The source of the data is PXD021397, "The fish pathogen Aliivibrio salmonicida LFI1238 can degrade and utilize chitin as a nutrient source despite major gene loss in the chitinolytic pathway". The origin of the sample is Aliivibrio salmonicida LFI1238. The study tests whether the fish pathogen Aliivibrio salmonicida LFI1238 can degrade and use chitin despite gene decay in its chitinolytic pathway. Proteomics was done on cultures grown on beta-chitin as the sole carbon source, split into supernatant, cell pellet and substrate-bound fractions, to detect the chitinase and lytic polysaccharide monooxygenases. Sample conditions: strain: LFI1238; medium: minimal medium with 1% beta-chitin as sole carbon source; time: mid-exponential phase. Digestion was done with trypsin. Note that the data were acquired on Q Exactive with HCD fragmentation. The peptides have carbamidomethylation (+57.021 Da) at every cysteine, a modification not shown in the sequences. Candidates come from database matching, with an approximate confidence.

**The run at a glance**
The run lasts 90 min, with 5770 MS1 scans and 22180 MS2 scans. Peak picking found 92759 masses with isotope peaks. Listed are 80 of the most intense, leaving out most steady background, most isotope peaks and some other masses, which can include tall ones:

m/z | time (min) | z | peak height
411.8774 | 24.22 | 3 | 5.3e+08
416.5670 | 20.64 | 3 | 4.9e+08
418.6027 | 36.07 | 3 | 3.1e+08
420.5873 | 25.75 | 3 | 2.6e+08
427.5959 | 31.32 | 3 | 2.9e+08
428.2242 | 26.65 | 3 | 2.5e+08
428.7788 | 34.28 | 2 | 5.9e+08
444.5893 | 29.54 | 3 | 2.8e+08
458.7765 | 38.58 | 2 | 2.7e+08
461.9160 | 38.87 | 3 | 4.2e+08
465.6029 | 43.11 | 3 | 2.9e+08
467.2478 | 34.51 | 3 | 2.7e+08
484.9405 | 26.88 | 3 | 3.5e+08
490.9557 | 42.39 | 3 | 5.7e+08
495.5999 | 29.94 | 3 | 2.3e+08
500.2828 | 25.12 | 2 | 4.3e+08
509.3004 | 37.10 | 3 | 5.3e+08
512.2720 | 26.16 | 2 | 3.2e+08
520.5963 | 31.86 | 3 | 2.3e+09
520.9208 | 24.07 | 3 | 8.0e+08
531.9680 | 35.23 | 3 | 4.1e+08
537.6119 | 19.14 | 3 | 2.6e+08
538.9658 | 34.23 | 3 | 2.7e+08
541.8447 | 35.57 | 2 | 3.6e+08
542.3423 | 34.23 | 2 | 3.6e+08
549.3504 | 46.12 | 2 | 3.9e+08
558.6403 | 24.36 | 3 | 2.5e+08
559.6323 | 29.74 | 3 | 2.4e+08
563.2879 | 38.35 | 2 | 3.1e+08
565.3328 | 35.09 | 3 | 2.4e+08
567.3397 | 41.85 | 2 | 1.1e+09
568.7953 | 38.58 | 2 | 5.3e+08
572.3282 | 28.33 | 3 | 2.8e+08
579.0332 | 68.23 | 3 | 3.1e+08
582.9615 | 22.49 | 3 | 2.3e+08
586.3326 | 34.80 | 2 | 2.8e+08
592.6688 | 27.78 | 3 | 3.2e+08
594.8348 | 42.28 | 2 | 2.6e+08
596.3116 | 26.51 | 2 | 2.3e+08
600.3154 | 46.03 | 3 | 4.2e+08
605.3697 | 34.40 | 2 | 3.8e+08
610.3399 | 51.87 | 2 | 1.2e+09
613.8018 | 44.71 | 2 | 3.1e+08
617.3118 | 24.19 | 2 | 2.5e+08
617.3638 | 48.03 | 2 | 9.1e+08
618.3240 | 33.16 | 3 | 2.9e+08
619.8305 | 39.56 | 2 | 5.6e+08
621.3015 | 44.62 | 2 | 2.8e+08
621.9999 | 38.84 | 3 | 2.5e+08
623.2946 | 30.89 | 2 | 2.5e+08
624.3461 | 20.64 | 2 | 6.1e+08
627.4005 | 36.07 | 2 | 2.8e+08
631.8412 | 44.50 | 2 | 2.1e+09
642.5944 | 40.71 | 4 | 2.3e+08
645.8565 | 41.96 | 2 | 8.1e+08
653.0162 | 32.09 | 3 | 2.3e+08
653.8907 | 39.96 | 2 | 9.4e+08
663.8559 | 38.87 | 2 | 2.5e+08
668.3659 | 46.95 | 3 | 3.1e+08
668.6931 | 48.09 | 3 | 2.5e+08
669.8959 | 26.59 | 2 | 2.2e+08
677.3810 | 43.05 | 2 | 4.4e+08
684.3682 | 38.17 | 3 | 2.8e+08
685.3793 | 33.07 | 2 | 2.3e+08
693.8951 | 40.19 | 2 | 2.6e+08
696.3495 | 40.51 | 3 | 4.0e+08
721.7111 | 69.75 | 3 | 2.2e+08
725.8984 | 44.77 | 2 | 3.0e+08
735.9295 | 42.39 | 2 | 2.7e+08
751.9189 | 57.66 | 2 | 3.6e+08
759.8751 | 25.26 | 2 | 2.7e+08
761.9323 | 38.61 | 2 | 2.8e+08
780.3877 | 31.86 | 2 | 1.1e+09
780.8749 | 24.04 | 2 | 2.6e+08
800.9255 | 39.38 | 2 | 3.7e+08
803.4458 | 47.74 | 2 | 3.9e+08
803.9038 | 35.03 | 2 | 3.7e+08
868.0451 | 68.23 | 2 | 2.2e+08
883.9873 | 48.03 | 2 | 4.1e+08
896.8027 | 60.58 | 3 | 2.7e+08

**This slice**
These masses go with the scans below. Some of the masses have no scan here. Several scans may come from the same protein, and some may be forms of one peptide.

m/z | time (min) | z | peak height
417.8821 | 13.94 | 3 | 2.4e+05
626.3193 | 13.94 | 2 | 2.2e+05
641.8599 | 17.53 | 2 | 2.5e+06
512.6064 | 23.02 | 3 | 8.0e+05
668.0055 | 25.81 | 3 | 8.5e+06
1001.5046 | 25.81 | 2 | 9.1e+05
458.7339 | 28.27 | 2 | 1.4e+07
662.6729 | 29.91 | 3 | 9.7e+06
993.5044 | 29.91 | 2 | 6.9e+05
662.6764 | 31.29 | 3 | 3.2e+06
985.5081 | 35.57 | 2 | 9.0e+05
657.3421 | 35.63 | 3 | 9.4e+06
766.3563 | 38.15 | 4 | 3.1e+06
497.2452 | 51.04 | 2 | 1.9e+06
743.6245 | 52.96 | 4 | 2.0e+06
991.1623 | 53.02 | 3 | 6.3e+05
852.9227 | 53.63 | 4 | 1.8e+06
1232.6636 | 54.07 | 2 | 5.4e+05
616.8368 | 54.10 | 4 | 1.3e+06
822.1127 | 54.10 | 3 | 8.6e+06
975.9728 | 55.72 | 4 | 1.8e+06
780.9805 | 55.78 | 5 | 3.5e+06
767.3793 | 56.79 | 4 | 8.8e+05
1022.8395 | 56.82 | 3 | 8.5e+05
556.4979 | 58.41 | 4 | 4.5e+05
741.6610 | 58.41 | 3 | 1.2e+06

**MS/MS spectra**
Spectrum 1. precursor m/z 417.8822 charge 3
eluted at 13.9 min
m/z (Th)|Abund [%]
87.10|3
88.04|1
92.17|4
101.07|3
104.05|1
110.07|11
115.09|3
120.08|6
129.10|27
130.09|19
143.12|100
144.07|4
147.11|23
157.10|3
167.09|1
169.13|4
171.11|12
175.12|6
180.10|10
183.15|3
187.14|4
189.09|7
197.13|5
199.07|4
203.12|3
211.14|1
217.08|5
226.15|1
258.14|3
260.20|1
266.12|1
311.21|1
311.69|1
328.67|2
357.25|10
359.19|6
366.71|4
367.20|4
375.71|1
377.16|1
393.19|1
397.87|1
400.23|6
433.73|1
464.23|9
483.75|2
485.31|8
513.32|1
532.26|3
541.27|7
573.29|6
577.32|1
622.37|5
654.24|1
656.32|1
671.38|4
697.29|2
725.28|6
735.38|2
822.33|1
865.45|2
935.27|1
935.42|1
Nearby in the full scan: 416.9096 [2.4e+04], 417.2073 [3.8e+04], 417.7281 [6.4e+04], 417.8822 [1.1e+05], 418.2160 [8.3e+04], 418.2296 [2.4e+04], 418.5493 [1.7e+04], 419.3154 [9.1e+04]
Interpretation: GIDTDQHGAPLK
Estimated confidence: 99%
Competing matches: none found
Source protein: Tryptophan synthase beta chain (trpB, B6EJA3)
Peak annotations:
- y_1, 147.11
- y_2, 260.20
- y_3, 357.25
- y_5, 485.31
- y_6, 622.37
- y_6^2+, 311.69
- y_7^2+, 375.71
- y_8, 865.45
- y_9^2+, 483.75
- y_10^2+, 541.27
- b_2, 171.11
- y_1-H2O, 129.10
- y_1-NH3, 130.09
- y_7-NH3^2+, 367.20
- y_10-H2O^2+, 532.26
- a_2, 143.12
- a_3, 258.14
- PL-CO internal, 183.15
- DT-CO internal, 189.09
- DT-H2O internal, 199.07
- PL internal, 211.14
- DT internal, 217.08
- QH internal, 266.12
- D immonium, 88.04
- Q immonium, 101.07
- H immonium, 110.07
Probable second peptide in the scan: VGTLAM[Oxidation]AR (2+, m/z 417.73): b_2 157.10, y_1 175.12, y_3 393.19, y_4 464.23, y_5 577.32, y_7 735.38

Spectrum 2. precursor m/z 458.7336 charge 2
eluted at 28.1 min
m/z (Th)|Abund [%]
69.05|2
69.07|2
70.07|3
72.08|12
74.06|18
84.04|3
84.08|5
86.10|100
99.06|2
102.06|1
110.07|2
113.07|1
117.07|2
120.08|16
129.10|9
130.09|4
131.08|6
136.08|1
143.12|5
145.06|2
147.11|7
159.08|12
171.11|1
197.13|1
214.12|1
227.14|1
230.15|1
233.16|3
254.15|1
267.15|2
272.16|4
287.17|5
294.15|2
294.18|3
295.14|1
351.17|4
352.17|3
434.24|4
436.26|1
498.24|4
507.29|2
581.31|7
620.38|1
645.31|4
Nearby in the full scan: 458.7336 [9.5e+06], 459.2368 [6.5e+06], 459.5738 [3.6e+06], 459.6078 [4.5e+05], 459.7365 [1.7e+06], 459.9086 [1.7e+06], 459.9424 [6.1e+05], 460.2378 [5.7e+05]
Interpretation: TGIFFGM[Oxidation]K
Estimated confidence: 99%
Competing matches: none found
Source protein: Tryptophan synthase beta chain (trpB, B6EJA3)
Peak annotations:
- y_1, 147.11
- y_2, 294.15
- y_3, 351.17
- y_4, 498.24
- y_5, 645.31
- b_2, 159.08
- b_3, 272.16
- y_1-H2O, 129.10
- y_1-NH3, 130.09
- y_2-CH4SO, 230.15
- y_3-CH4SO, 287.17
- y_4-CH4SO, 434.24
- y_5-CH4SO, 581.31
- b_3-H2O, 254.15
- a_1, 74.06
- a_2, 131.08
- GI-CO internal, 143.12
- GI internal, 171.11
- FF-CO internal, 267.15
- FF internal, 295.14
- FFG internal, 352.17
- K-NH3 immonium, 84.08
- L/I immonium, 86.10
- F immonium, 120.08

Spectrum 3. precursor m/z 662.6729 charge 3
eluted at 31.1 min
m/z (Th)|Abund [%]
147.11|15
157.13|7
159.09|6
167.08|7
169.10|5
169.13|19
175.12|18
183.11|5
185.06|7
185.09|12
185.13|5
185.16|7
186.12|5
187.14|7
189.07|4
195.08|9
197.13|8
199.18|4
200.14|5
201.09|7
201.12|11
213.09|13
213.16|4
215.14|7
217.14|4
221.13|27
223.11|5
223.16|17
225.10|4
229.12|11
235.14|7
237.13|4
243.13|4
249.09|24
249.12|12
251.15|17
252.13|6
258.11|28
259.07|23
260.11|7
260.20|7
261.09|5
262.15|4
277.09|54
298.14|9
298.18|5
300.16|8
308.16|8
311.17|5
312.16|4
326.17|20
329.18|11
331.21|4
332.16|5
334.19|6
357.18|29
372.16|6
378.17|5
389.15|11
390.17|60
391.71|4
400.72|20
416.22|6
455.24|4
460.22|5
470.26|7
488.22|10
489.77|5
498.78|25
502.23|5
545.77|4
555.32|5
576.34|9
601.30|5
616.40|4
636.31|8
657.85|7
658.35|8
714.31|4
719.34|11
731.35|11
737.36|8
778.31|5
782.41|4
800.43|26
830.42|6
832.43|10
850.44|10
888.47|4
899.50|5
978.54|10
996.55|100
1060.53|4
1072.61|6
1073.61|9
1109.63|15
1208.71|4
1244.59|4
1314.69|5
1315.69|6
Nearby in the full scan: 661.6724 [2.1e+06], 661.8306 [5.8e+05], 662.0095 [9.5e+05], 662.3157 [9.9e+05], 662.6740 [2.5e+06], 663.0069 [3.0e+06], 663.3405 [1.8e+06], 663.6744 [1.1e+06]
Interpretation: M[Oxidation]ELMGAEVIPVHSGSATLK
Estimated confidence: 99%
Competing matches: none found
Source protein: Tryptophan synthase beta chain (trpB, B6EJA3)
Peak annotations:
- y_1, 147.11
- y_2, 260.20
- y_6, 576.34
- y_8, 800.43
- y_8^2+, 400.72
- y_9, 899.50
- y_10, 996.55
- y_10^2+, 498.78
- y_11, 1109.63
- y_11^2+, 555.32
- y_12, 1208.71
- b_2, 277.09
- b_3, 390.17
- b_7, 778.31
- y_8-H2O, 782.41
- y_8-H2O^2+, 391.71
- y_10-H2O, 978.54
- y_10-H2O^2+, 489.77
- b_2-CH4SO, 213.09
- b_2-H2O, 259.07
- b_3-CH4SO, 326.17
- b_3-H2O, 372.16
- b_7-CH4SO, 714.31
- a_2, 249.09
- GAE internal, 258.11
- MGA internal, 260.11
- AEV internal, 300.16
- PVH internal, 334.19
- GAEV internal, 357.18
- MGAE internal, 389.15

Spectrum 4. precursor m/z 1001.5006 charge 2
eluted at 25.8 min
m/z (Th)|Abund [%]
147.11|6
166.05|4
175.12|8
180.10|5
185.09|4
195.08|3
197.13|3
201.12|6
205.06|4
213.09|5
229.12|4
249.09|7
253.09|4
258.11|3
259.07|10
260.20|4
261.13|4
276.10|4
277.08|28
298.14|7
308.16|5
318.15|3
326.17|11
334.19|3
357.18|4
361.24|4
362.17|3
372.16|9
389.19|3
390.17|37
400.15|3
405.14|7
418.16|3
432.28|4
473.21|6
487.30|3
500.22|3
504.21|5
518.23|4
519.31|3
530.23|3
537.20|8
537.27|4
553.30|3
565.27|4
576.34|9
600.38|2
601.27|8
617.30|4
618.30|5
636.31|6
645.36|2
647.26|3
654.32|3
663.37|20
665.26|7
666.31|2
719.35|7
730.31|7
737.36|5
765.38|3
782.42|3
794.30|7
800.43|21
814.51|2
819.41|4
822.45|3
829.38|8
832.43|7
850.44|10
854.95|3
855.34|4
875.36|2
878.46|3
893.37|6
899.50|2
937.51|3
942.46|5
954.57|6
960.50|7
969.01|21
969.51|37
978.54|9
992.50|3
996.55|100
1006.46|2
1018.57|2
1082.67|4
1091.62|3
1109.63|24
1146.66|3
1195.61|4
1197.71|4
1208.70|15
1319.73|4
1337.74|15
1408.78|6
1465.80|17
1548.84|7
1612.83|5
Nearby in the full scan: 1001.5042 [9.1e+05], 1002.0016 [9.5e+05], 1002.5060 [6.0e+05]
Against scan 3, the neutral mass is about 15.99 Da heavier. Recurring here: scan 3's y_1, y_2, y_6, y_8, y_9, y_10, y_11 and y_12. Shifted by that mass: scan 3's b_7 to 794.30.
Interpretation: M[Oxidation]ELM[Oxidation]GAEVIPVHSGSATLK
Estimated confidence: 99%
Competing matches: none found
Source protein: Tryptophan synthase beta chain (trpB, B6EJA3)
Peak annotations:
- y_1, 147.11
- y_2, 260.20
- y_3, 361.24
- y_4, 432.28
- y_5, 519.31
- y_6, 576.34
- y_7, 663.37
- y_8, 800.43
- y_9, 899.50
- y_10, 996.55
- y_11, 1109.63
- y_12, 1208.70
- y_13, 1337.74
- y_14, 1408.78
- y_15, 1465.80
- y_16, 1612.83
- b_2, 277.08
- b_3, 390.17
- b_4, 537.20
- b_6, 665.26
- b_7, 794.30
- b_8, 893.37
- b_9, 1006.46
- y_7-H2O, 645.36
- y_8-H2O, 782.42
- y_10-H2O, 978.54
- y_11-H2O, 1091.62
- y_13-H2O, 1319.73
- y_16-CH4SO, 1548.84
- y_17-NH3^2+, 854.95
- b_2-CH4SO, 213.09
- b_2-H2O, 259.07
- b_3-CH4SO, 326.17
- b_3-H2O, 372.16
- b_4-CH4SO, 473.21
- b_5-CH4SO, 530.23
- b_6-CH4SO, 601.27
- b_7-CH4SO, 730.31
- b_8-CH4SO, 829.38
- b_8-H2O, 875.36
- b_9-CH4SO, 942.46
- a_2, 249.09
- a_3, 362.17
- precursor-CH4SO^2+, 969.51
- precursor-H2O^2+, 992.50
- PV internal, 197.13
- EV-CO internal, 201.12
- M[Oxidation]G internal, 205.06
- EV internal, 229.12
- GAE internal, 258.11
- LM[Oxidation] internal, 261.13
- M[Oxidation]GA internal, 276.10
- LM[Oxidation]G internal, 318.15
- PVH internal, 334.19
- GAEV internal, 357.18
- LM[Oxidation]GA internal, 389.19
- M[Oxidation]GAE internal, 405.14
- PVHSGS internal, 565.27

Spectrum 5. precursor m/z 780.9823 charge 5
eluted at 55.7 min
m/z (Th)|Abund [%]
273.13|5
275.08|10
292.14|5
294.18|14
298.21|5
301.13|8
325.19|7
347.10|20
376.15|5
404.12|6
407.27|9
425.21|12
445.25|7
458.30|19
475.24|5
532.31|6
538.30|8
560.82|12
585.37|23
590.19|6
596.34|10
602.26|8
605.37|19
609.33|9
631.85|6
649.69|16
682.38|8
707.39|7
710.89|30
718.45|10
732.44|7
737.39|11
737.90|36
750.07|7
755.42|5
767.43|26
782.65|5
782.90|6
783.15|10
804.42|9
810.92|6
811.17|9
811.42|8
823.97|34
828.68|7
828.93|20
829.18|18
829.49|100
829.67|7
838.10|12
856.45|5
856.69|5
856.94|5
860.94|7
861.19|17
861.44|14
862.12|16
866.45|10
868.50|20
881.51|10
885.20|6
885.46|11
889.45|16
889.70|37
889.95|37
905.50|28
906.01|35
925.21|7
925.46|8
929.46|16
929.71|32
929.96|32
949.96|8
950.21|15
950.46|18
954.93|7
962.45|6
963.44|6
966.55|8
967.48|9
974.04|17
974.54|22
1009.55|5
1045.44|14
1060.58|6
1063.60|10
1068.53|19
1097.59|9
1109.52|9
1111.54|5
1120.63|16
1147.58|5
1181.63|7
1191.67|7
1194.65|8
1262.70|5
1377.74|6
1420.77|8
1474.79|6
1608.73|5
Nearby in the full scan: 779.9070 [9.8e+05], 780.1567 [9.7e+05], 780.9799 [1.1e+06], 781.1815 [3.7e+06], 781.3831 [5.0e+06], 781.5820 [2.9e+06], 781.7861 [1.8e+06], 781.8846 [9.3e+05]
Interpretation: DACNEALRDWSATYETAHYLLGTAAGPHPFPTIVR
Estimated confidence: 99%
Competing matches: none found
Source protein: Tryptophan synthase beta chain (trpB, B6EJA3)
Peak annotations:
- y_5, 585.37
- y_6, 732.44
- y_7, 829.49
- y_8, 966.55
- y_9, 1063.60
- y_9^2+, 532.31
- y_10, 1120.63
- y_10^2+, 560.82
- y_11, 1191.67
- y_11^2+, 596.34
- y_12, 1262.70
- y_12^2+, 631.85
- y_13^2+, 682.38
- y_14, 1420.77
- y_14^2+, 710.89
- y_15^2+, 767.43
- y_16^2+, 823.97
- y_17^2+, 905.50
- y_18^2+, 974.04
- y_18^3+, 649.69
- y_19^2+, 1009.55
- y_21^3+, 750.07
- y_22^3+, 804.42
- y_23^3+, 838.10
- y_31^3+, 1147.58
- b_3, 347.10
- b_5, 590.19
- b_9, 1045.44
- GPH internal, 292.14
- CNE internal, 404.12
- y_17^2+ M+1, 906.01
- y_18^2+ M+1, 974.54
Probable second peptide in the scan: ALIM[Oxidation]PNLVPPVITTEQALSYR (3+, m/z 781.43): b_3 298.21, y_3 425.21, b_4 445.25, y_4 538.30, y_5 609.33, y_6 737.39, b_8 868.50, y_9 1068.53, y_12 1377.74, y_13 1474.79

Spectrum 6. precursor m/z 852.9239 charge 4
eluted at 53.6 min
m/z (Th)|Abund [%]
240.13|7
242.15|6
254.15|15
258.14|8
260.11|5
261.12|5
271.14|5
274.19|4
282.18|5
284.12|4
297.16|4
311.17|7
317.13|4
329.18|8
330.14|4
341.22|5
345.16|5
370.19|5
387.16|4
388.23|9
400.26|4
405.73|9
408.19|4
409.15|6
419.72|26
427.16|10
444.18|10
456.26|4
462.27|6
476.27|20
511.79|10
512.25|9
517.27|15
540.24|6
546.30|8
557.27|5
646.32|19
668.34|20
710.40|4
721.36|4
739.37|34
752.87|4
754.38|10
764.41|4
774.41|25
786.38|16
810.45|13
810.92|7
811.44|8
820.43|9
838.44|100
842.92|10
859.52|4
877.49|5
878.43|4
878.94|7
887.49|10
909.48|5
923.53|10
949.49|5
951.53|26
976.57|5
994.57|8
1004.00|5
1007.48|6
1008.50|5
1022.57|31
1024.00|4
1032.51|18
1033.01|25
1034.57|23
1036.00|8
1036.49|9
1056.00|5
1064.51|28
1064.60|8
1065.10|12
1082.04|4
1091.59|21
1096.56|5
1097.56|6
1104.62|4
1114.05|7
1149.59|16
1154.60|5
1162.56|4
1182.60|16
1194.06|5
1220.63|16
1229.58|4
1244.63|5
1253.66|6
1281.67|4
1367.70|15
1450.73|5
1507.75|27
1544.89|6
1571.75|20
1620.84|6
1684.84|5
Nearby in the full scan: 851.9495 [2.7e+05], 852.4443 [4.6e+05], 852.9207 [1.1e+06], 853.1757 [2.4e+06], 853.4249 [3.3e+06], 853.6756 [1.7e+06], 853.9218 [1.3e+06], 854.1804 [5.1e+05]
Interpretation: EGRLPDAVIACVGGGSNAIGM[Oxidation]FADFIKEENVR
Estimated confidence: 99%
Competing matches: none found
Source protein: Tryptophan synthase beta chain (trpB, B6EJA3)
Peak annotations:
- y_2, 274.19
- y_3, 388.23
- y_4, 517.27
- y_5, 646.32
- y_6, 774.41
- y_7, 887.49
- y_8, 1034.57
- y_9, 1149.59
- y_10, 1220.63
- y_11, 1367.70
- y_13, 1571.75
- y_13^2+, 786.38
- y_14, 1684.84
- y_14^2+, 842.92
- y_18^2+, 1007.48
- y_19^2+, 1036.00
- y_20^2+, 1064.51
- y_21^2+, 1114.05
- y_22^2+, 1194.06
- y_23^2+, 1229.58
- b_4, 456.26
- b_6, 668.34
- b_7, 739.37
- b_7^2+, 370.19
- b_8, 838.44
- b_8^2+, 419.72
- b_9, 951.53
- b_9^2+, 476.27
- b_10, 1022.57
- b_10^2+, 511.79
- b_11, 1182.60
- b_12, 1281.67
- y_12-CH4SO, 1450.73
- y_13-CH4SO, 1507.75
- y_13-CH4SO^2+, 754.38
- y_14-CH4SO, 1620.84
- y_14-CH4SO^2+, 810.92
- y_19-CH4SO^2+, 1004.00
- y_20-CH4SO^2+, 1032.51
- y_20-NH3^2+, 1056.00
- y_21-CH4SO^2+, 1082.04
- b_7-H2O, 721.36
- b_8-H2O, 820.43
- a_8, 810.45
- a_9, 923.53
- a_10, 994.57
- a_11, 1154.60
- a_12, 1253.66
- KE-H2O internal, 240.13
- AIG internal, 242.15
- KE internal, 258.14
- CV internal, 260.11
- VGGG internal, 271.14
- PDA internal, 284.12
- CVG internal, 317.13
- GSNA internal, 330.14
- IAC internal, 345.16
- y_20-CH4SO^2+ M+1, 1033.01

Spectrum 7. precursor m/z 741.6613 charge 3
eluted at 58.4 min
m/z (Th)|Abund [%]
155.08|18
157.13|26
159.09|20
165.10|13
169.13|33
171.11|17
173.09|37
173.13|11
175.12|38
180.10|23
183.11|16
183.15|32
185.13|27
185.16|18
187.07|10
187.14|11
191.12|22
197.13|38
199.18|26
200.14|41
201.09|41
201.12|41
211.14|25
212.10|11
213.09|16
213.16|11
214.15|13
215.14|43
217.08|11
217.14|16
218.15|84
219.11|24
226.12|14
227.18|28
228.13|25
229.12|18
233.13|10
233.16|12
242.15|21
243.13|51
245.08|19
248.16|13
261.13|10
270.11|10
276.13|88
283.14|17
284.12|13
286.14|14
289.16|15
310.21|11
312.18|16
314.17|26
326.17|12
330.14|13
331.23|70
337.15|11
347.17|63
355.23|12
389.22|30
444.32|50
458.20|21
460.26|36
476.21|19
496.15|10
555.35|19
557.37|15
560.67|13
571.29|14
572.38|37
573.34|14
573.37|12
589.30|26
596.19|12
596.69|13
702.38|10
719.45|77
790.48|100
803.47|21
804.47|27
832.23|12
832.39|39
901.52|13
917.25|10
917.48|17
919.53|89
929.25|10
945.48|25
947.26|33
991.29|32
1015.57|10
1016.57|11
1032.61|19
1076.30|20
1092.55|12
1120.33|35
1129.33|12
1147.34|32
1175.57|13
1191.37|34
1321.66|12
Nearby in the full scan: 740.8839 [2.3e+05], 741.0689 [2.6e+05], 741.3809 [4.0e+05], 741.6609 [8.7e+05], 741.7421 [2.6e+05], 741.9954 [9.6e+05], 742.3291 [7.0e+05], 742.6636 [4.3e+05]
Interpretation: AEYGSVTDDEALEAFQILAK with an iron(III) ion in place of three protons (+52.911 Da) (unlocalised)
Estimated confidence: 90%
Competing matches: none found
Source protein: Tryptophan synthase beta chain (trpB, B6EJA3)
Peak annotations:
- y_2, 218.15
- y_3, 331.23
- y_4, 444.32
- y_5, 572.38
- y_6, 719.45
- y_7, 790.48
- y_8, 919.53
- y_9, 1032.61
- b_2, 201.09
- b_9, 991.29
- b_10, 1120.33
- b_11, 1191.37
- y_2-H2O, 200.14
- y_2-NH3, 201.12
- y_5-NH3, 555.35
- y_8-H2O, 901.52
- a_2, 173.09
- EAL internal, 314.17
- AFQ internal, 347.17
- QIL internal, 355.23
- FQI internal, 389.22
- AFQI internal, 460.26
- EAFQ internal, 476.21

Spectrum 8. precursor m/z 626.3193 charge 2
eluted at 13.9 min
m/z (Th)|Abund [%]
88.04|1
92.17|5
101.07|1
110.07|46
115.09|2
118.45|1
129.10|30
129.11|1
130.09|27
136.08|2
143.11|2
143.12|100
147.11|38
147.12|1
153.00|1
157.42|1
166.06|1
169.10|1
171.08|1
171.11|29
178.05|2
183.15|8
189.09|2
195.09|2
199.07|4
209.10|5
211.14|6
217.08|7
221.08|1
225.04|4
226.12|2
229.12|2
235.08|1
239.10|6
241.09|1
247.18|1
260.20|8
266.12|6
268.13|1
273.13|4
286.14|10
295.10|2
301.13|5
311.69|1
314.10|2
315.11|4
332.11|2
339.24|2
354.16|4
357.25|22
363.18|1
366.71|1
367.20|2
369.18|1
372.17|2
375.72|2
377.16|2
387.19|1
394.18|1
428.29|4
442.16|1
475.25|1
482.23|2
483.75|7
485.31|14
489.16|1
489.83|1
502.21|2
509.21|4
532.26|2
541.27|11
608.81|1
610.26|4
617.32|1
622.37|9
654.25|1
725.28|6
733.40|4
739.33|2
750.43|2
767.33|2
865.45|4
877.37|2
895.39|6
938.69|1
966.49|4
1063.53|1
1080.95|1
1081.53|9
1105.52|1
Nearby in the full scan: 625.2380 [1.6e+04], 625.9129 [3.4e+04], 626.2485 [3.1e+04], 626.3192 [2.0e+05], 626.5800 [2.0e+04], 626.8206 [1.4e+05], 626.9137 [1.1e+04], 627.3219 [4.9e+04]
The same neutral mass as scan 1, at another charge and at about the same time. Shared peaks include that scan's y_3, y_5, y_6, y_6^2+, y_7^2+, y_8, y_9^2+ and y_10^2+.
Interpretation: GIDTDQHGAPLK
Estimated confidence: 99%
Competing matches: none found
Source protein: Tryptophan synthase beta chain (trpB, B6EJA3)
Peak annotations:
- y_1, 147.11
- y_2, 260.20
- y_3, 357.25
- y_4, 428.29
- y_5, 485.31
- y_6, 622.37
- y_6^2+, 311.69
- y_7, 750.43
- y_7^2+, 375.72
- y_8, 865.45
- y_9, 966.49
- y_9^2+, 483.75
- y_10, 1081.53
- y_10^2+, 541.27
- b_2, 171.11
- b_3, 286.14
- b_4, 387.19
- b_5, 502.21
- b_7, 767.33
- b_9, 895.39
- b_11, 1105.52
- y_1-H2O, 129.10
- y_1-NH3, 130.09
- y_3-H2O, 339.24
- y_7-NH3, 733.40
- y_7-NH3^2+, 367.20
- y_10-H2O, 1063.53
- y_10-H2O^2+, 532.26
- b_3-H2O, 268.13
- b_4-H2O, 369.18
- b_9-H2O, 877.37
- a_2, 143.12
- precursor-H2O^2+, 617.32
- AP internal, 169.10
- PL-CO internal, 183.15
- DT-CO internal, 189.09
- HG internal, 195.09
- DT-H2O internal, 199.07
- PL internal, 211.14
- DT internal, 217.08
- GAP internal, 226.12
- ID internal, 229.12
- QH internal, 266.12
- DTD-H2O internal, 314.10
- DTD internal, 332.11
- HGAP internal, 363.18
- QHGA internal, 394.18
- D immonium, 88.04
- Q immonium, 101.07
- H immonium, 110.07

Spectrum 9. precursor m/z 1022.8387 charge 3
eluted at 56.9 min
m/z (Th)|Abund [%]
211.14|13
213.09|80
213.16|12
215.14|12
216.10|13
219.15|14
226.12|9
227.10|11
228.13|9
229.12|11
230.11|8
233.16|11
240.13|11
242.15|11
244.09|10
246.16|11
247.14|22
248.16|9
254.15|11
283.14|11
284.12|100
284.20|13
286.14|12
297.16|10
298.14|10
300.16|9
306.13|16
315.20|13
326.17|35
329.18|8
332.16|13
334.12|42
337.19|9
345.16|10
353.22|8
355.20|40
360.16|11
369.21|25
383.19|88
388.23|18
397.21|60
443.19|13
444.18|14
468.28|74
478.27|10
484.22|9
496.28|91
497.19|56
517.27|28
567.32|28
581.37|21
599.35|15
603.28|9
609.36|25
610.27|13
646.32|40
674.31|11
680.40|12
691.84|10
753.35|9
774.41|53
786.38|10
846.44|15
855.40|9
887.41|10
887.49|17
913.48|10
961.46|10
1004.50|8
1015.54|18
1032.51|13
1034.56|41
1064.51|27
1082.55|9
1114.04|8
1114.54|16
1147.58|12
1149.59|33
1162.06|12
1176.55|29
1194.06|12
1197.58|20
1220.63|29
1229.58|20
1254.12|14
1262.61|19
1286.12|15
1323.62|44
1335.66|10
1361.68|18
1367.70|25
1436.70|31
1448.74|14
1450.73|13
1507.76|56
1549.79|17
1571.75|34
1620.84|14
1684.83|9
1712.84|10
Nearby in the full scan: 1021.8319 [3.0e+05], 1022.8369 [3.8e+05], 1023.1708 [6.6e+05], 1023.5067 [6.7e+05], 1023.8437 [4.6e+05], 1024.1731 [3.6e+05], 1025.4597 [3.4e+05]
Compared with scan 6, the neutral mass is about 342.17 Da lighter. Recurring here: that scan's y_11, y_13, y_13^2+, y_14, y_20^2+, y_21^2+, y_22^2+ and y_23^2+. Moved by the same mass: that scan's b_6 to 326.17 (b_3 here), b_7 to 397.21 (b_4 here), b_8 to 496.28 (b_5 here), b_9 to 609.36 (b_6 here), b_10 to 680.40 (b_7 here).
Interpretation: LPDAVIACVGGGSNAIGM[Oxidation]FADFIKEENVR
Estimated confidence: 99%
Competing matches: none found
Source protein: Tryptophan synthase beta chain (trpB, B6EJA3)
Peak annotations:
- y_3, 388.23
- y_4, 517.27
- y_5, 646.32
- y_6, 774.41
- y_7, 887.49
- y_8, 1034.56
- y_9, 1149.59
- y_10, 1220.63
- y_11, 1367.70
- y_13, 1571.75
- y_13^2+, 786.38
- y_14, 1684.83
- y_20^2+, 1064.51
- y_21^2+, 1114.04
- y_22^2+, 1194.06
- y_23^2+, 1229.58
- y_24^2+, 1286.12
- y_25^2+, 1335.66
- b_2, 211.14
- b_3, 326.17
- b_4, 397.21
- b_5, 496.28
- b_6, 609.36
- b_7, 680.40
- y_12-CH4SO, 1450.73
- y_13-CH4SO, 1507.76
- y_14-CH4SO, 1620.84
- y_20-CH4SO^2+, 1032.51
- y_22-CH4SO^2+, 1162.06
- y_23-CH4SO^2+, 1197.58
- y_24-CH4SO^2+, 1254.12
- b_5-H2O, 478.27
- a_4, 369.21
- a_5, 468.28
- a_6, 581.37
- AIG internal, 242.15
- PDA internal, 284.12
- AVI internal, 284.20
- DAV internal, 286.14
- IAC internal, 345.16
- PDAV internal, 383.19
- PDAVIA internal, 567.32
- y_21^2+ M+1, 1114.54

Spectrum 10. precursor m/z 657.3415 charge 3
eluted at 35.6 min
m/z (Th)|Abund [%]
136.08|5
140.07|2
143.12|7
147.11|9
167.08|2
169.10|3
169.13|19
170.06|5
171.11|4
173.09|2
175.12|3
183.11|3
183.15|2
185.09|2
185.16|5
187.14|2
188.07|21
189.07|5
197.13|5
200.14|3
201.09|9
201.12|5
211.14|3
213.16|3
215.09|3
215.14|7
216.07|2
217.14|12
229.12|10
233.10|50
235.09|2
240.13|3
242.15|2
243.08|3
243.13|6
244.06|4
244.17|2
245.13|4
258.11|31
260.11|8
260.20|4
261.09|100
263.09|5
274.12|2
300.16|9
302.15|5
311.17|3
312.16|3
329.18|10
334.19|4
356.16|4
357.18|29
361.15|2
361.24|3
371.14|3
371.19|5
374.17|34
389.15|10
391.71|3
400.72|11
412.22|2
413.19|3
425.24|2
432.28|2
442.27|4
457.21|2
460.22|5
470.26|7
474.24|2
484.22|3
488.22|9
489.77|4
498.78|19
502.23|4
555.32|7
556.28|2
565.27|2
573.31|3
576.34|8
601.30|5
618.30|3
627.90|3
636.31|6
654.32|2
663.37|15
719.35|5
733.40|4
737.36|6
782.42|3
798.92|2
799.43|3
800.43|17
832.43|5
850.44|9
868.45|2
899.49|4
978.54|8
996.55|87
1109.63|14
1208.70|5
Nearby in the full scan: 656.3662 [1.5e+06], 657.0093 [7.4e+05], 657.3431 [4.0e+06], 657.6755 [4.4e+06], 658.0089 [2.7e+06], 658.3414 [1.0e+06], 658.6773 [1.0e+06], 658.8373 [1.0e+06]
Compared with scan 3, the neutral mass is about 15.99 Da lighter. Recurring here: that scan's y_8, y_8^2+, y_9, y_10, y_10^2+, y_11, y_11^2+ and y_12. Moved by the same mass: scan 3's b_2 to 261.09, b_3 to 374.17.
Interpretation: MELMGAEVIPVHSGSATLK
Estimated confidence: 99%
Competing matches: none found
Source protein: Tryptophan synthase beta chain (trpB, B6EJA3)
Peak annotations:
- y_1, 147.11
- y_2, 260.20
- y_3, 361.24
- y_4, 432.28
- y_6, 576.34
- y_7, 663.37
- y_8, 800.43
- y_8^2+, 400.72
- y_9, 899.49
- y_10, 996.55
- y_10^2+, 498.78
- y_11, 1109.63
- y_11^2+, 555.32
- y_12, 1208.70
- y_15^2+, 733.40
- y_16^2+, 798.92
- b_2, 261.09
- b_3, 374.17
- y_8-H2O, 782.42
- y_8-H2O^2+, 391.71
- y_10-H2O, 978.54
- y_10-H2O^2+, 489.77
- b_2-H2O, 243.08
- b_3-H2O, 356.16
- a_2, 233.10
- PV-CO internal, 169.13
- AT internal, 173.09
- IP-CO internal, 183.15
- VI-CO internal, 185.16
- TL-CO internal, 187.14
- MG internal, 189.07
- PV internal, 197.13
- AE internal, 201.09
- EV-CO internal, 201.12
- IP internal, 211.14
- VI internal, 213.16
- TL internal, 215.14
- LM-CO internal, 217.14
- EV internal, 229.12
- EL internal, 243.13
- LM internal, 245.13
- GAE internal, 258.11
- MGA internal, 260.11
- AEV internal, 300.16
- LMG internal, 302.15
- PVH internal, 334.19
- GAEV internal, 357.18
- MGAE internal, 389.15
- PVHSGS internal, 565.27
- y_16^2+ M+1, 799.43

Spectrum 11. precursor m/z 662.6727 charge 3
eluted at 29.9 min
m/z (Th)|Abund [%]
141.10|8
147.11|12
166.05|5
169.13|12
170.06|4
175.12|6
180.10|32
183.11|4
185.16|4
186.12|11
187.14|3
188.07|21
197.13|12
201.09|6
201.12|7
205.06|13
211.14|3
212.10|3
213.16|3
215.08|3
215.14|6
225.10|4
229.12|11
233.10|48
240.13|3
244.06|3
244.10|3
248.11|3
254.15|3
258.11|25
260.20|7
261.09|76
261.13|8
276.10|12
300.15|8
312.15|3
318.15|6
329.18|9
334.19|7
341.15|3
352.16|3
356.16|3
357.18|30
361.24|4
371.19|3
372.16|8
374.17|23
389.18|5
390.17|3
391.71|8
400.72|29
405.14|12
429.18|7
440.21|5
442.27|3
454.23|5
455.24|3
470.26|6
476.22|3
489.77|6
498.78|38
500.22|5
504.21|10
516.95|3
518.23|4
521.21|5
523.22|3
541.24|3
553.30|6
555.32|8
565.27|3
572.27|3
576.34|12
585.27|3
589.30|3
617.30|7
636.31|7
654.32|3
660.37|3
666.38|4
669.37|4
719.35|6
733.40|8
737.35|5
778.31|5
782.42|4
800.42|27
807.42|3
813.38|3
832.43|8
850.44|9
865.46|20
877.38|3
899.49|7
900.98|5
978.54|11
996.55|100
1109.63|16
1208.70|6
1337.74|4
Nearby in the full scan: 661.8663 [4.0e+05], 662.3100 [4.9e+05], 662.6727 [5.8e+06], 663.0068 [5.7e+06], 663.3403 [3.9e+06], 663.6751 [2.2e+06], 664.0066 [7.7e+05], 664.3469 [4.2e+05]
The same precursor as scan 3. A modification may sit on another residue here, which would move the fragments between the two sites. Recurring here: that scan's y_8, y_8^2+, y_9, y_10, y_10^2+, y_11, y_11^2+ and y_12.
Interpretation: MELM[Oxidation]GAEVIPVHSGSATLK
Estimated confidence: 99%
Competing matches: none found
Source protein: Tryptophan synthase beta chain (trpB, B6EJA3)
Peak annotations:
- y_1, 147.11
- y_2, 260.20
- y_3, 361.24
- y_6, 576.34
- y_8, 800.42
- y_8^2+, 400.72
- y_9, 899.49
- y_10, 996.55
- y_10^2+, 498.78
- y_11, 1109.63
- y_11^2+, 555.32
- y_12, 1208.70
- y_13, 1337.74
- y_13^2+, 669.37
- y_15^2+, 733.40
- b_2, 261.09
- b_3, 374.17
- b_4, 521.21
- b_7, 778.31
- b_8, 877.38
- y_8-H2O, 782.42
- y_8-H2O^2+, 391.71
- y_10-H2O, 978.54
- y_10-H2O^2+, 489.77
- y_13-H2O^2+, 660.37
- b_3-H2O, 356.16
- b_6-CH4SO, 585.27
- b_8-CH4SO, 813.38
- a_2, 233.10
- PV-CO internal, 169.13
- VI-CO internal, 185.16
- TL-CO internal, 187.14
- PV internal, 197.13
- AE internal, 201.09
- EV-CO internal, 201.12
- M[Oxidation]G internal, 205.06
- IP internal, 211.14
- VI internal, 213.16
- TL internal, 215.14
- HS internal, 225.10
- EV internal, 229.12
- GAE internal, 258.11
- LM[Oxidation] internal, 261.13
- M[Oxidation]GA internal, 276.10
- AEV internal, 300.15
- LM[Oxidation]G internal, 318.15
- PVH internal, 334.19
- GAEV internal, 357.18
- ELM[Oxidation]-H2O internal, 372.16
- LM[Oxidation]GA internal, 389.18
- ELM[Oxidation] internal, 390.17
- M[Oxidation]GAE internal, 405.14
- PVHSGS internal, 565.27

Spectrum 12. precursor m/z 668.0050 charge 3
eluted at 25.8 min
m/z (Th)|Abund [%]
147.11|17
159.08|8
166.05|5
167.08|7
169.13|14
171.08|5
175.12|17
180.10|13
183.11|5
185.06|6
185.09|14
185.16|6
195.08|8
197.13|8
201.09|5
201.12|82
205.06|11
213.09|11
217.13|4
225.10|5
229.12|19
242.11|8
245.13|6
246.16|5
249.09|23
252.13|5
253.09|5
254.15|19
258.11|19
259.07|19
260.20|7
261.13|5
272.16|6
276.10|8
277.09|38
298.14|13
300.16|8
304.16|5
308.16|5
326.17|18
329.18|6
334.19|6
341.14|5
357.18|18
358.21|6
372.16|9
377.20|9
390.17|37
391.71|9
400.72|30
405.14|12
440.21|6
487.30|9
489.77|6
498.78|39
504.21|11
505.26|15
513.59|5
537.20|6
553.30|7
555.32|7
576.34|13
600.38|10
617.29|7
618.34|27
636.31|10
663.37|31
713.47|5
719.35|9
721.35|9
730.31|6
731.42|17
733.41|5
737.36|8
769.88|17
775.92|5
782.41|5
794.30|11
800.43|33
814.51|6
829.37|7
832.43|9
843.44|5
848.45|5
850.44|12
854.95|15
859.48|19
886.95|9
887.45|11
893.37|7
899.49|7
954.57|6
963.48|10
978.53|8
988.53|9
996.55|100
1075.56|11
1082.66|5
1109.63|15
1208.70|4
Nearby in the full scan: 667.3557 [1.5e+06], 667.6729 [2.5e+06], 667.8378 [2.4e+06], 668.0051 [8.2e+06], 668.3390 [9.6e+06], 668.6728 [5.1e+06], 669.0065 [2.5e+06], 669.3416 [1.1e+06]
The same neutral mass as scan 4, in a different charge state and at about the same time. The peaks in common include that scan's y_2, y_6, y_7, y_8, y_9, y_10, y_11 and y_12.
Interpretation: M[Oxidation]ELM[Oxidation]GAEVIPVHSGSATLK
Estimated confidence: 99%
Competing matches: none found
Source protein: Tryptophan synthase beta chain (trpB, B6EJA3)
Peak annotations:
- y_1, 147.11
- y_2, 260.20
- y_6, 576.34
- y_7, 663.37
- y_8, 800.43
- y_8^2+, 400.72
- y_9, 899.49
- y_10, 996.55
- y_10^2+, 498.78
- y_11, 1109.63
- y_11^2+, 555.32
- y_12, 1208.70
- y_15^2+, 733.41
- b_2, 277.09
- b_3, 390.17
- b_4, 537.20
- b_7, 794.30
- b_8, 893.37
- y_8-H2O, 782.41
- y_8-H2O^2+, 391.71
- y_10-H2O, 978.53
- y_10-H2O^2+, 489.77
- y_17-NH3^2+, 854.95
- b_2-CH4SO, 213.09
- b_2-H2O, 259.07
- b_3-CH4SO, 326.17
- b_3-H2O, 372.16
- b_7-CH4SO, 730.31
- b_8-CH4SO, 829.37
- a_2, 249.09
- GAE internal, 258.11
- M[Oxidation]GA internal, 276.10
- AEV internal, 300.16
- PVH internal, 334.19
- GAEV internal, 357.18
- M[Oxidation]GAE internal, 405.14

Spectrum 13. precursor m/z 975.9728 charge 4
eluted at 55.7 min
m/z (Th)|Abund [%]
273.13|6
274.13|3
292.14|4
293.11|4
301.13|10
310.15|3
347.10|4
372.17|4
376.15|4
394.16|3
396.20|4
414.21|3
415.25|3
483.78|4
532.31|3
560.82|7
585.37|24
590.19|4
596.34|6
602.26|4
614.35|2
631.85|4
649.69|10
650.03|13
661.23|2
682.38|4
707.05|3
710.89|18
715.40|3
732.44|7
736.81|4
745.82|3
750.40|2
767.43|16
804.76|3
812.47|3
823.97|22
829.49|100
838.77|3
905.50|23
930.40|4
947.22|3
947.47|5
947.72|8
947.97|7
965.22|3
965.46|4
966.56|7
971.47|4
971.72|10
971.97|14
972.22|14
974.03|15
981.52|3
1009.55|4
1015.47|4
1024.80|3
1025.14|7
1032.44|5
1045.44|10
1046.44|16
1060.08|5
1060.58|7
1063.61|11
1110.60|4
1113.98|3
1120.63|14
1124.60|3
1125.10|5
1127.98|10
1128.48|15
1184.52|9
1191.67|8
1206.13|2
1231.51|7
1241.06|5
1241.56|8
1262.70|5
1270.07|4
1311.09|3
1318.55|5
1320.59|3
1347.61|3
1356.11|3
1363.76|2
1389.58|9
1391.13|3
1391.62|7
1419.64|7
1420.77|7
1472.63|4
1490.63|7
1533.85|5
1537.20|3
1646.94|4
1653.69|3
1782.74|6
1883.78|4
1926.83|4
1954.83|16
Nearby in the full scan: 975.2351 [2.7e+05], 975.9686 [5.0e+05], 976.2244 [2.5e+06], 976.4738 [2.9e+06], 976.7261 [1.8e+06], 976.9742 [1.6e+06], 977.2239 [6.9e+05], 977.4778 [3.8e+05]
The same neutral mass as scan 5, at another charge and at about the same time. Shared peaks include that scan's y_14, y_14^2+, y_15^2+, y_16^2+, y_17^2+, y_18^2+, y_18^3+ and y_19^2+.
Interpretation: DACNEALRDWSATYETAHYLLGTAAGPHPFPTIVR
Estimated confidence: 99%
Competing matches: none found
Source protein: Tryptophan synthase beta chain (trpB, B6EJA3)
Peak annotations:
- y_5, 585.37
- y_6, 732.44
- y_7, 829.49
- y_7^2+, 415.25
- y_8, 966.56
- y_8^2+, 483.78
- y_9, 1063.61
- y_9^2+, 532.31
- y_10, 1120.63
- y_10^2+, 560.82
- y_11, 1191.67
- y_11^2+, 596.34
- y_12, 1262.70
- y_12^2+, 631.85
- y_13, 1363.76
- y_13^2+, 682.38
- y_14, 1420.77
- y_14^2+, 710.89
- y_15, 1533.85
- y_15^2+, 767.43
- y_16, 1646.94
- y_16^2+, 823.97
- y_17^2+, 905.50
- y_18^2+, 974.03
- y_18^3+, 649.69
- y_19^2+, 1009.55
- y_20^2+, 1060.08
- y_20^3+, 707.05
- y_21^2+, 1124.60
- y_22^2+, 1206.13
- y_34^4+, 947.22
- b_3, 347.10
- b_5, 590.19
- b_6, 661.23
- b_8, 930.40
- b_9, 1045.44
- b_10, 1231.51
- b_11, 1318.55
- b_12, 1389.58
- b_13, 1490.63
- b_13^2+, 745.82
- b_14, 1653.69
- b_15, 1782.74
- b_16, 1883.78
- b_17, 1954.83
- b_18^2+, 1046.44
- b_19^2+, 1127.98
- b_20^2+, 1184.52
- b_21^2+, 1241.06
- b_25^2+, 1391.13
- b_26^2+, 1419.64
- b_28^3+, 1024.80
- y_7-NH3, 812.47
- b_13-H2O, 1472.63
- b_13-H2O^2+, 736.81
- b_23-H2O^2+, 1311.09
- a_17, 1926.83
- precursor-H2O^4+, 971.47
- precursor-NH3^4+, 971.72
- HY-CO internal, 273.13
- GPH internal, 292.14
- YE internal, 293.11
- HY internal, 301.13
- TAH internal, 310.15
- AHY internal, 372.17
- TYE-H2O internal, 376.15
- TYE internal, 394.16
- HYL internal, 414.21
- y_18^3+ M+1, 650.03
- y_34^4+ M+1, 947.47
- y_34^4+ M+2, 947.72
- y_34^4+ M+3, 947.97
- precursor-NH3^4+ M+1, 971.97
- precursor-NH3^4+ M+2, 972.22
- b_28^3+ M+1, 1025.14
- y_20^2+ M+1, 1060.58
- y_21^2+ M+1, 1125.10
- b_19^2+ M+1, 1128.48
- b_21^2+ M+1, 1241.56

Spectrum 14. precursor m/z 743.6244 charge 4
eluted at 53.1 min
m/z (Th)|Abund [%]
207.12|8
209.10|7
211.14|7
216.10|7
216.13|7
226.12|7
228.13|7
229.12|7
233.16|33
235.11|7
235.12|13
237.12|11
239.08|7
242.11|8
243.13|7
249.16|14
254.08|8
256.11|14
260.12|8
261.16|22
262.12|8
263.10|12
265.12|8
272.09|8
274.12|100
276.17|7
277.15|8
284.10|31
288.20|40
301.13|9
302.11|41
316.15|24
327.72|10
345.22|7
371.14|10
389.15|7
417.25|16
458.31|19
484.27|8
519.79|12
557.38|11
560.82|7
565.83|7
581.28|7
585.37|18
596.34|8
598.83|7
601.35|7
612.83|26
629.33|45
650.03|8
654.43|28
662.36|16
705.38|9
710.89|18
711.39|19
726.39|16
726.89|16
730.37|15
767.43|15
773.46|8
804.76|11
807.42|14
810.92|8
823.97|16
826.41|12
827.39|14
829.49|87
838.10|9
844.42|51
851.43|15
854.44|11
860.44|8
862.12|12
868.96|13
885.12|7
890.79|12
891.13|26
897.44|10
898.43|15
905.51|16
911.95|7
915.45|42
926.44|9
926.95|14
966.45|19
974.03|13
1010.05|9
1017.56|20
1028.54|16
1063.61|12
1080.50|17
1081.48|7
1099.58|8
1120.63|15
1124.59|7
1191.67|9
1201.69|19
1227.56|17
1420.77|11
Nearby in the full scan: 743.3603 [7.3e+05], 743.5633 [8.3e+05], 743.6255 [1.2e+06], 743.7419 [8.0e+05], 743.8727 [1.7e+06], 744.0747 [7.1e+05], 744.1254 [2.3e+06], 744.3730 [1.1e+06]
Relative to scan 13, the neutral mass is about 929.39 Da lighter. Shared peaks include that scan's y_11^2+, y_14, y_14^2+, y_15^2+, y_16^2+, y_17^2+, y_18^2+ and y_21^2+. Moved by the same mass: that scan's b_10 to 302.11 (b_2 here), b_11 to 389.15 (b_3 here).
Interpretation: DWSATYETAHYLLGTAAGPHPFPTIVR
Estimated confidence: 99%
Competing matches: none found
Source protein: Tryptophan synthase beta chain (trpB, B6EJA3)
Peak annotations:
- y_5, 585.37
- y_7, 829.49
- y_9, 1063.61
- y_10, 1120.63
- y_10^2+, 560.82
- y_11, 1191.67
- y_11^2+, 596.34
- y_14, 1420.77
- y_14^2+, 710.89
- y_15^2+, 767.43
- y_16^2+, 823.97
- y_17^2+, 905.51
- y_18^2+, 974.03
- y_21^2+, 1124.59
- y_23^3+, 838.10
- y_25^3+, 890.79
- b_2, 302.11
- b_3, 389.15
- b_2-H2O, 284.10
- b_3-H2O, 371.14
- a_2, 274.12
- AGP internal, 226.12
- SAT-H2O internal, 242.11
- SAT internal, 260.12
- y_14^2+ M+1, 711.39
- y_25^3+ M+1, 891.13
Probable second peptide in the scan: SLDISKYPILALANTPDELR (3+, m/z 743.74): y_2 288.20, b_3 316.15, y_3 417.25, y_5 629.33, y_6 730.37, b_7 807.42, y_7 844.42, y_8 915.45, b_9 1017.56, y_9 1028.54, y_10 1099.58, b_11 1201.69

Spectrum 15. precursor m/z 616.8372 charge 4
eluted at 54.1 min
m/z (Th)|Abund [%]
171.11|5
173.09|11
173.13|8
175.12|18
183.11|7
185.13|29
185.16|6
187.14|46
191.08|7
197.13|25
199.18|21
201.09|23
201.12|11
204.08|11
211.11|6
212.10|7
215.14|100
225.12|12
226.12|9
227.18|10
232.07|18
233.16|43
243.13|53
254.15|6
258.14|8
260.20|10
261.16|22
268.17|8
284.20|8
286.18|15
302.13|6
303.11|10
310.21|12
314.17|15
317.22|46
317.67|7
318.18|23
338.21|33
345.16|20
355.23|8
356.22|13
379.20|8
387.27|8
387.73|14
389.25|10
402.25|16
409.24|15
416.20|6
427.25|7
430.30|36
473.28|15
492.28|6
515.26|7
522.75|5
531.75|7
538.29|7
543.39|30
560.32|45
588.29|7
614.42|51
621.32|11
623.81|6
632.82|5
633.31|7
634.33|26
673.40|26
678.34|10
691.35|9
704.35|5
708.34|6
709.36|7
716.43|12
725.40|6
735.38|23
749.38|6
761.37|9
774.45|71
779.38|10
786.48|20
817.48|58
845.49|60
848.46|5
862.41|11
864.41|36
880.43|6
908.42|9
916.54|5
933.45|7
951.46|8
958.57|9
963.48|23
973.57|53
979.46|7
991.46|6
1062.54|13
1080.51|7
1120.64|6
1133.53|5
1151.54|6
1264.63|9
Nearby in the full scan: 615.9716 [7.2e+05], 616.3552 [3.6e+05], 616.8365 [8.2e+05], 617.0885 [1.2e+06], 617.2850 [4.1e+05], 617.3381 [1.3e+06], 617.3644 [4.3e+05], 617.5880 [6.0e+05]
Interpretation: EIIAETGAGQHGVATALACALLGLK
Estimated confidence: 90%
Competing matches: none found
Source protein: Tryptophan synthase beta chain (trpB, B6EJA3)
Peak annotations:
- y_2, 260.20
- y_3, 317.22
- y_4, 430.30
- y_5, 543.39
- y_6, 614.42
- y_7, 774.45
- y_7^2+, 387.73
- y_8, 845.49
- y_9, 958.57
- b_2, 243.13
- b_3, 356.22
- b_4, 427.25
- b_2-H2O, 225.12
- b_3-H2O, 338.21
- b_4-H2O, 409.24
- b_5-H2O, 538.29
- b_15-H2O^2+, 709.36
- a_2, 215.14
- TAL-H2O internal, 268.17
- LLG internal, 284.20
- TAL internal, 286.18
- AET internal, 302.13
- ACA internal, 303.11
- IAE internal, 314.17
- LAC internal, 345.16
- ALLG internal, 355.23
- ALAC internal, 416.20

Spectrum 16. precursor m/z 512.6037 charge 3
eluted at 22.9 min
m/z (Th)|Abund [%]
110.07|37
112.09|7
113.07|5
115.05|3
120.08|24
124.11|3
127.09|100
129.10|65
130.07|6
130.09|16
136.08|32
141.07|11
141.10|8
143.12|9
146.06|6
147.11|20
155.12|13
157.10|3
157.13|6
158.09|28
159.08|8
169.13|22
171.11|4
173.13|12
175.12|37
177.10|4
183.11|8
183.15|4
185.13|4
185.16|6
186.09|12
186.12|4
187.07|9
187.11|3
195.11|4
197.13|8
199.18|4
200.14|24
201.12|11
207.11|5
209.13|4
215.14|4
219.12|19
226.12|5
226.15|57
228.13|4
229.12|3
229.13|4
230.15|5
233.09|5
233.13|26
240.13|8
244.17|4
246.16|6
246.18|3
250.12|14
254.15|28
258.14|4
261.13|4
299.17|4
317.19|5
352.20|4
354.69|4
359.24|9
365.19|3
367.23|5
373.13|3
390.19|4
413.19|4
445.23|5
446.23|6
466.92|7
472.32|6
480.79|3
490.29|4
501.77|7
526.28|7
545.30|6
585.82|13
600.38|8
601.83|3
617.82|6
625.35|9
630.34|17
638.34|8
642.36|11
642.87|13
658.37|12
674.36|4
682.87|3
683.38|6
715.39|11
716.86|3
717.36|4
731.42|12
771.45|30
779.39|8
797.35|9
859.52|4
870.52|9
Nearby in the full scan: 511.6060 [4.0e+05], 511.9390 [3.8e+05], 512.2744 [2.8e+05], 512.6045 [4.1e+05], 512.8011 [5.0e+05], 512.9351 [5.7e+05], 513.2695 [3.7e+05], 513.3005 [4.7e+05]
Interpretation: M[Oxidation]IGEETKMQILAR
Estimated confidence: 90%
Competing matches: none found
Source protein: Tryptophan synthase beta chain (trpB, B6EJA3)
Peak annotations:
- y_1, 175.12
- y_2, 246.16
- y_3, 359.24
- y_4, 472.32
- y_5, 600.38
- y_6, 731.42
- y_7, 859.52
- y_8^2+, 480.79
- y_9^2+, 545.30
- y_11^2+, 638.34
- b_2, 261.13
- y_1-NH3, 158.09
- y_2-NH3, 229.13
- b_2-CH4SO, 197.13
- b_3-CH4SO, 254.15
- a_2, 233.13
- R-NH3 immonium, 112.09

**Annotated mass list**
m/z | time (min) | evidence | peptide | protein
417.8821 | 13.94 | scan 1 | GIDTDQHGAPLK | trpB
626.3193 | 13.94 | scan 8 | GIDTDQHGAPLK | trpB
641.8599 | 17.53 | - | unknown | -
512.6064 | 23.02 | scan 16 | M[Oxidation]IGEETKMQILAR | trpB
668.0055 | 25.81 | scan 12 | M[Oxidation]ELM[Oxidation]GAEVIPVHSGSATLK | trpB
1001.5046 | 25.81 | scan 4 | M[Oxidation]ELM[Oxidation]GAEVIPVHSGSATLK | trpB
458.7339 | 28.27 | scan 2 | TGIFFGM[Oxidation]K | trpB
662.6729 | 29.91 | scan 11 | MELM[Oxidation]GAEVIPVHSGSATLK | trpB
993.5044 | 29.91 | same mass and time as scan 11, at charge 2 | MELM[Oxidation]GAEVIPVHSGSATLK | trpB
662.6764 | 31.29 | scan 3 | M[Oxidation]ELMGAEVIPVHSGSATLK | trpB
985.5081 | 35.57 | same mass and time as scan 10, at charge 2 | MELMGAEVIPVHSGSATLK | trpB
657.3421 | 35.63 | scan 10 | MELMGAEVIPVHSGSATLK | trpB
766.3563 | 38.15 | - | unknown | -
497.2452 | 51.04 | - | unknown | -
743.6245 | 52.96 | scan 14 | DWSATYETAHYLLGTAAGPHPFPTIVR | trpB
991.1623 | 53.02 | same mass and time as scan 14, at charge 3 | DWSATYETAHYLLGTAAGPHPFPTIVR | trpB
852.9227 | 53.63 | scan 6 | EGRLPDAVIACVGGGSNAIGM[Oxidation]FADFIKEENVR | trpB
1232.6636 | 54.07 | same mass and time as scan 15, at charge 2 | EIIAETGAGQHGVATALACALLGLK | trpB
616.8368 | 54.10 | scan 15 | EIIAETGAGQHGVATALACALLGLK | trpB
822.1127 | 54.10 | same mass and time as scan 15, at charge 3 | EIIAETGAGQHGVATALACALLGLK | trpB
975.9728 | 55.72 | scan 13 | DACNEALRDWSATYETAHYLLGTAAGPHPFPTIVR | trpB
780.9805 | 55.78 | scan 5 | DACNEALRDWSATYETAHYLLGTAAGPHPFPTIVR | trpB
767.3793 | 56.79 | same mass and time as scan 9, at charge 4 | LPDAVIACVGGGSNAIGM[Oxidation]FADFIKEENVR | trpB
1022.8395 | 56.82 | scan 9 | LPDAVIACVGGGSNAIGM[Oxidation]FADFIKEENVR | trpB
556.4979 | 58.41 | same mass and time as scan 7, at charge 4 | AEYGSVTDDEALEAFQILAK with an iron(III) ion in place of three protons (+52.911 Da); the site is not settled | trpB
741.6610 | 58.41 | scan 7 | AEYGSVTDDEALEAFQILAK plus an iron(III) ion in place of three protons (+52.911 Da), site not determined | trpB

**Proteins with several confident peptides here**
- Scans 1, 2, 3, 4, 5, 6, 7, 8, 9, 10, 11, 12, 13, 14, 15 and 16: 10 peptides of Tryptophan synthase beta chain (trpB, B6EJA3). These scans cover residues 104-128, 148-201, 206-250, 260-271, 275-282 and 321-340 of its 396 residues.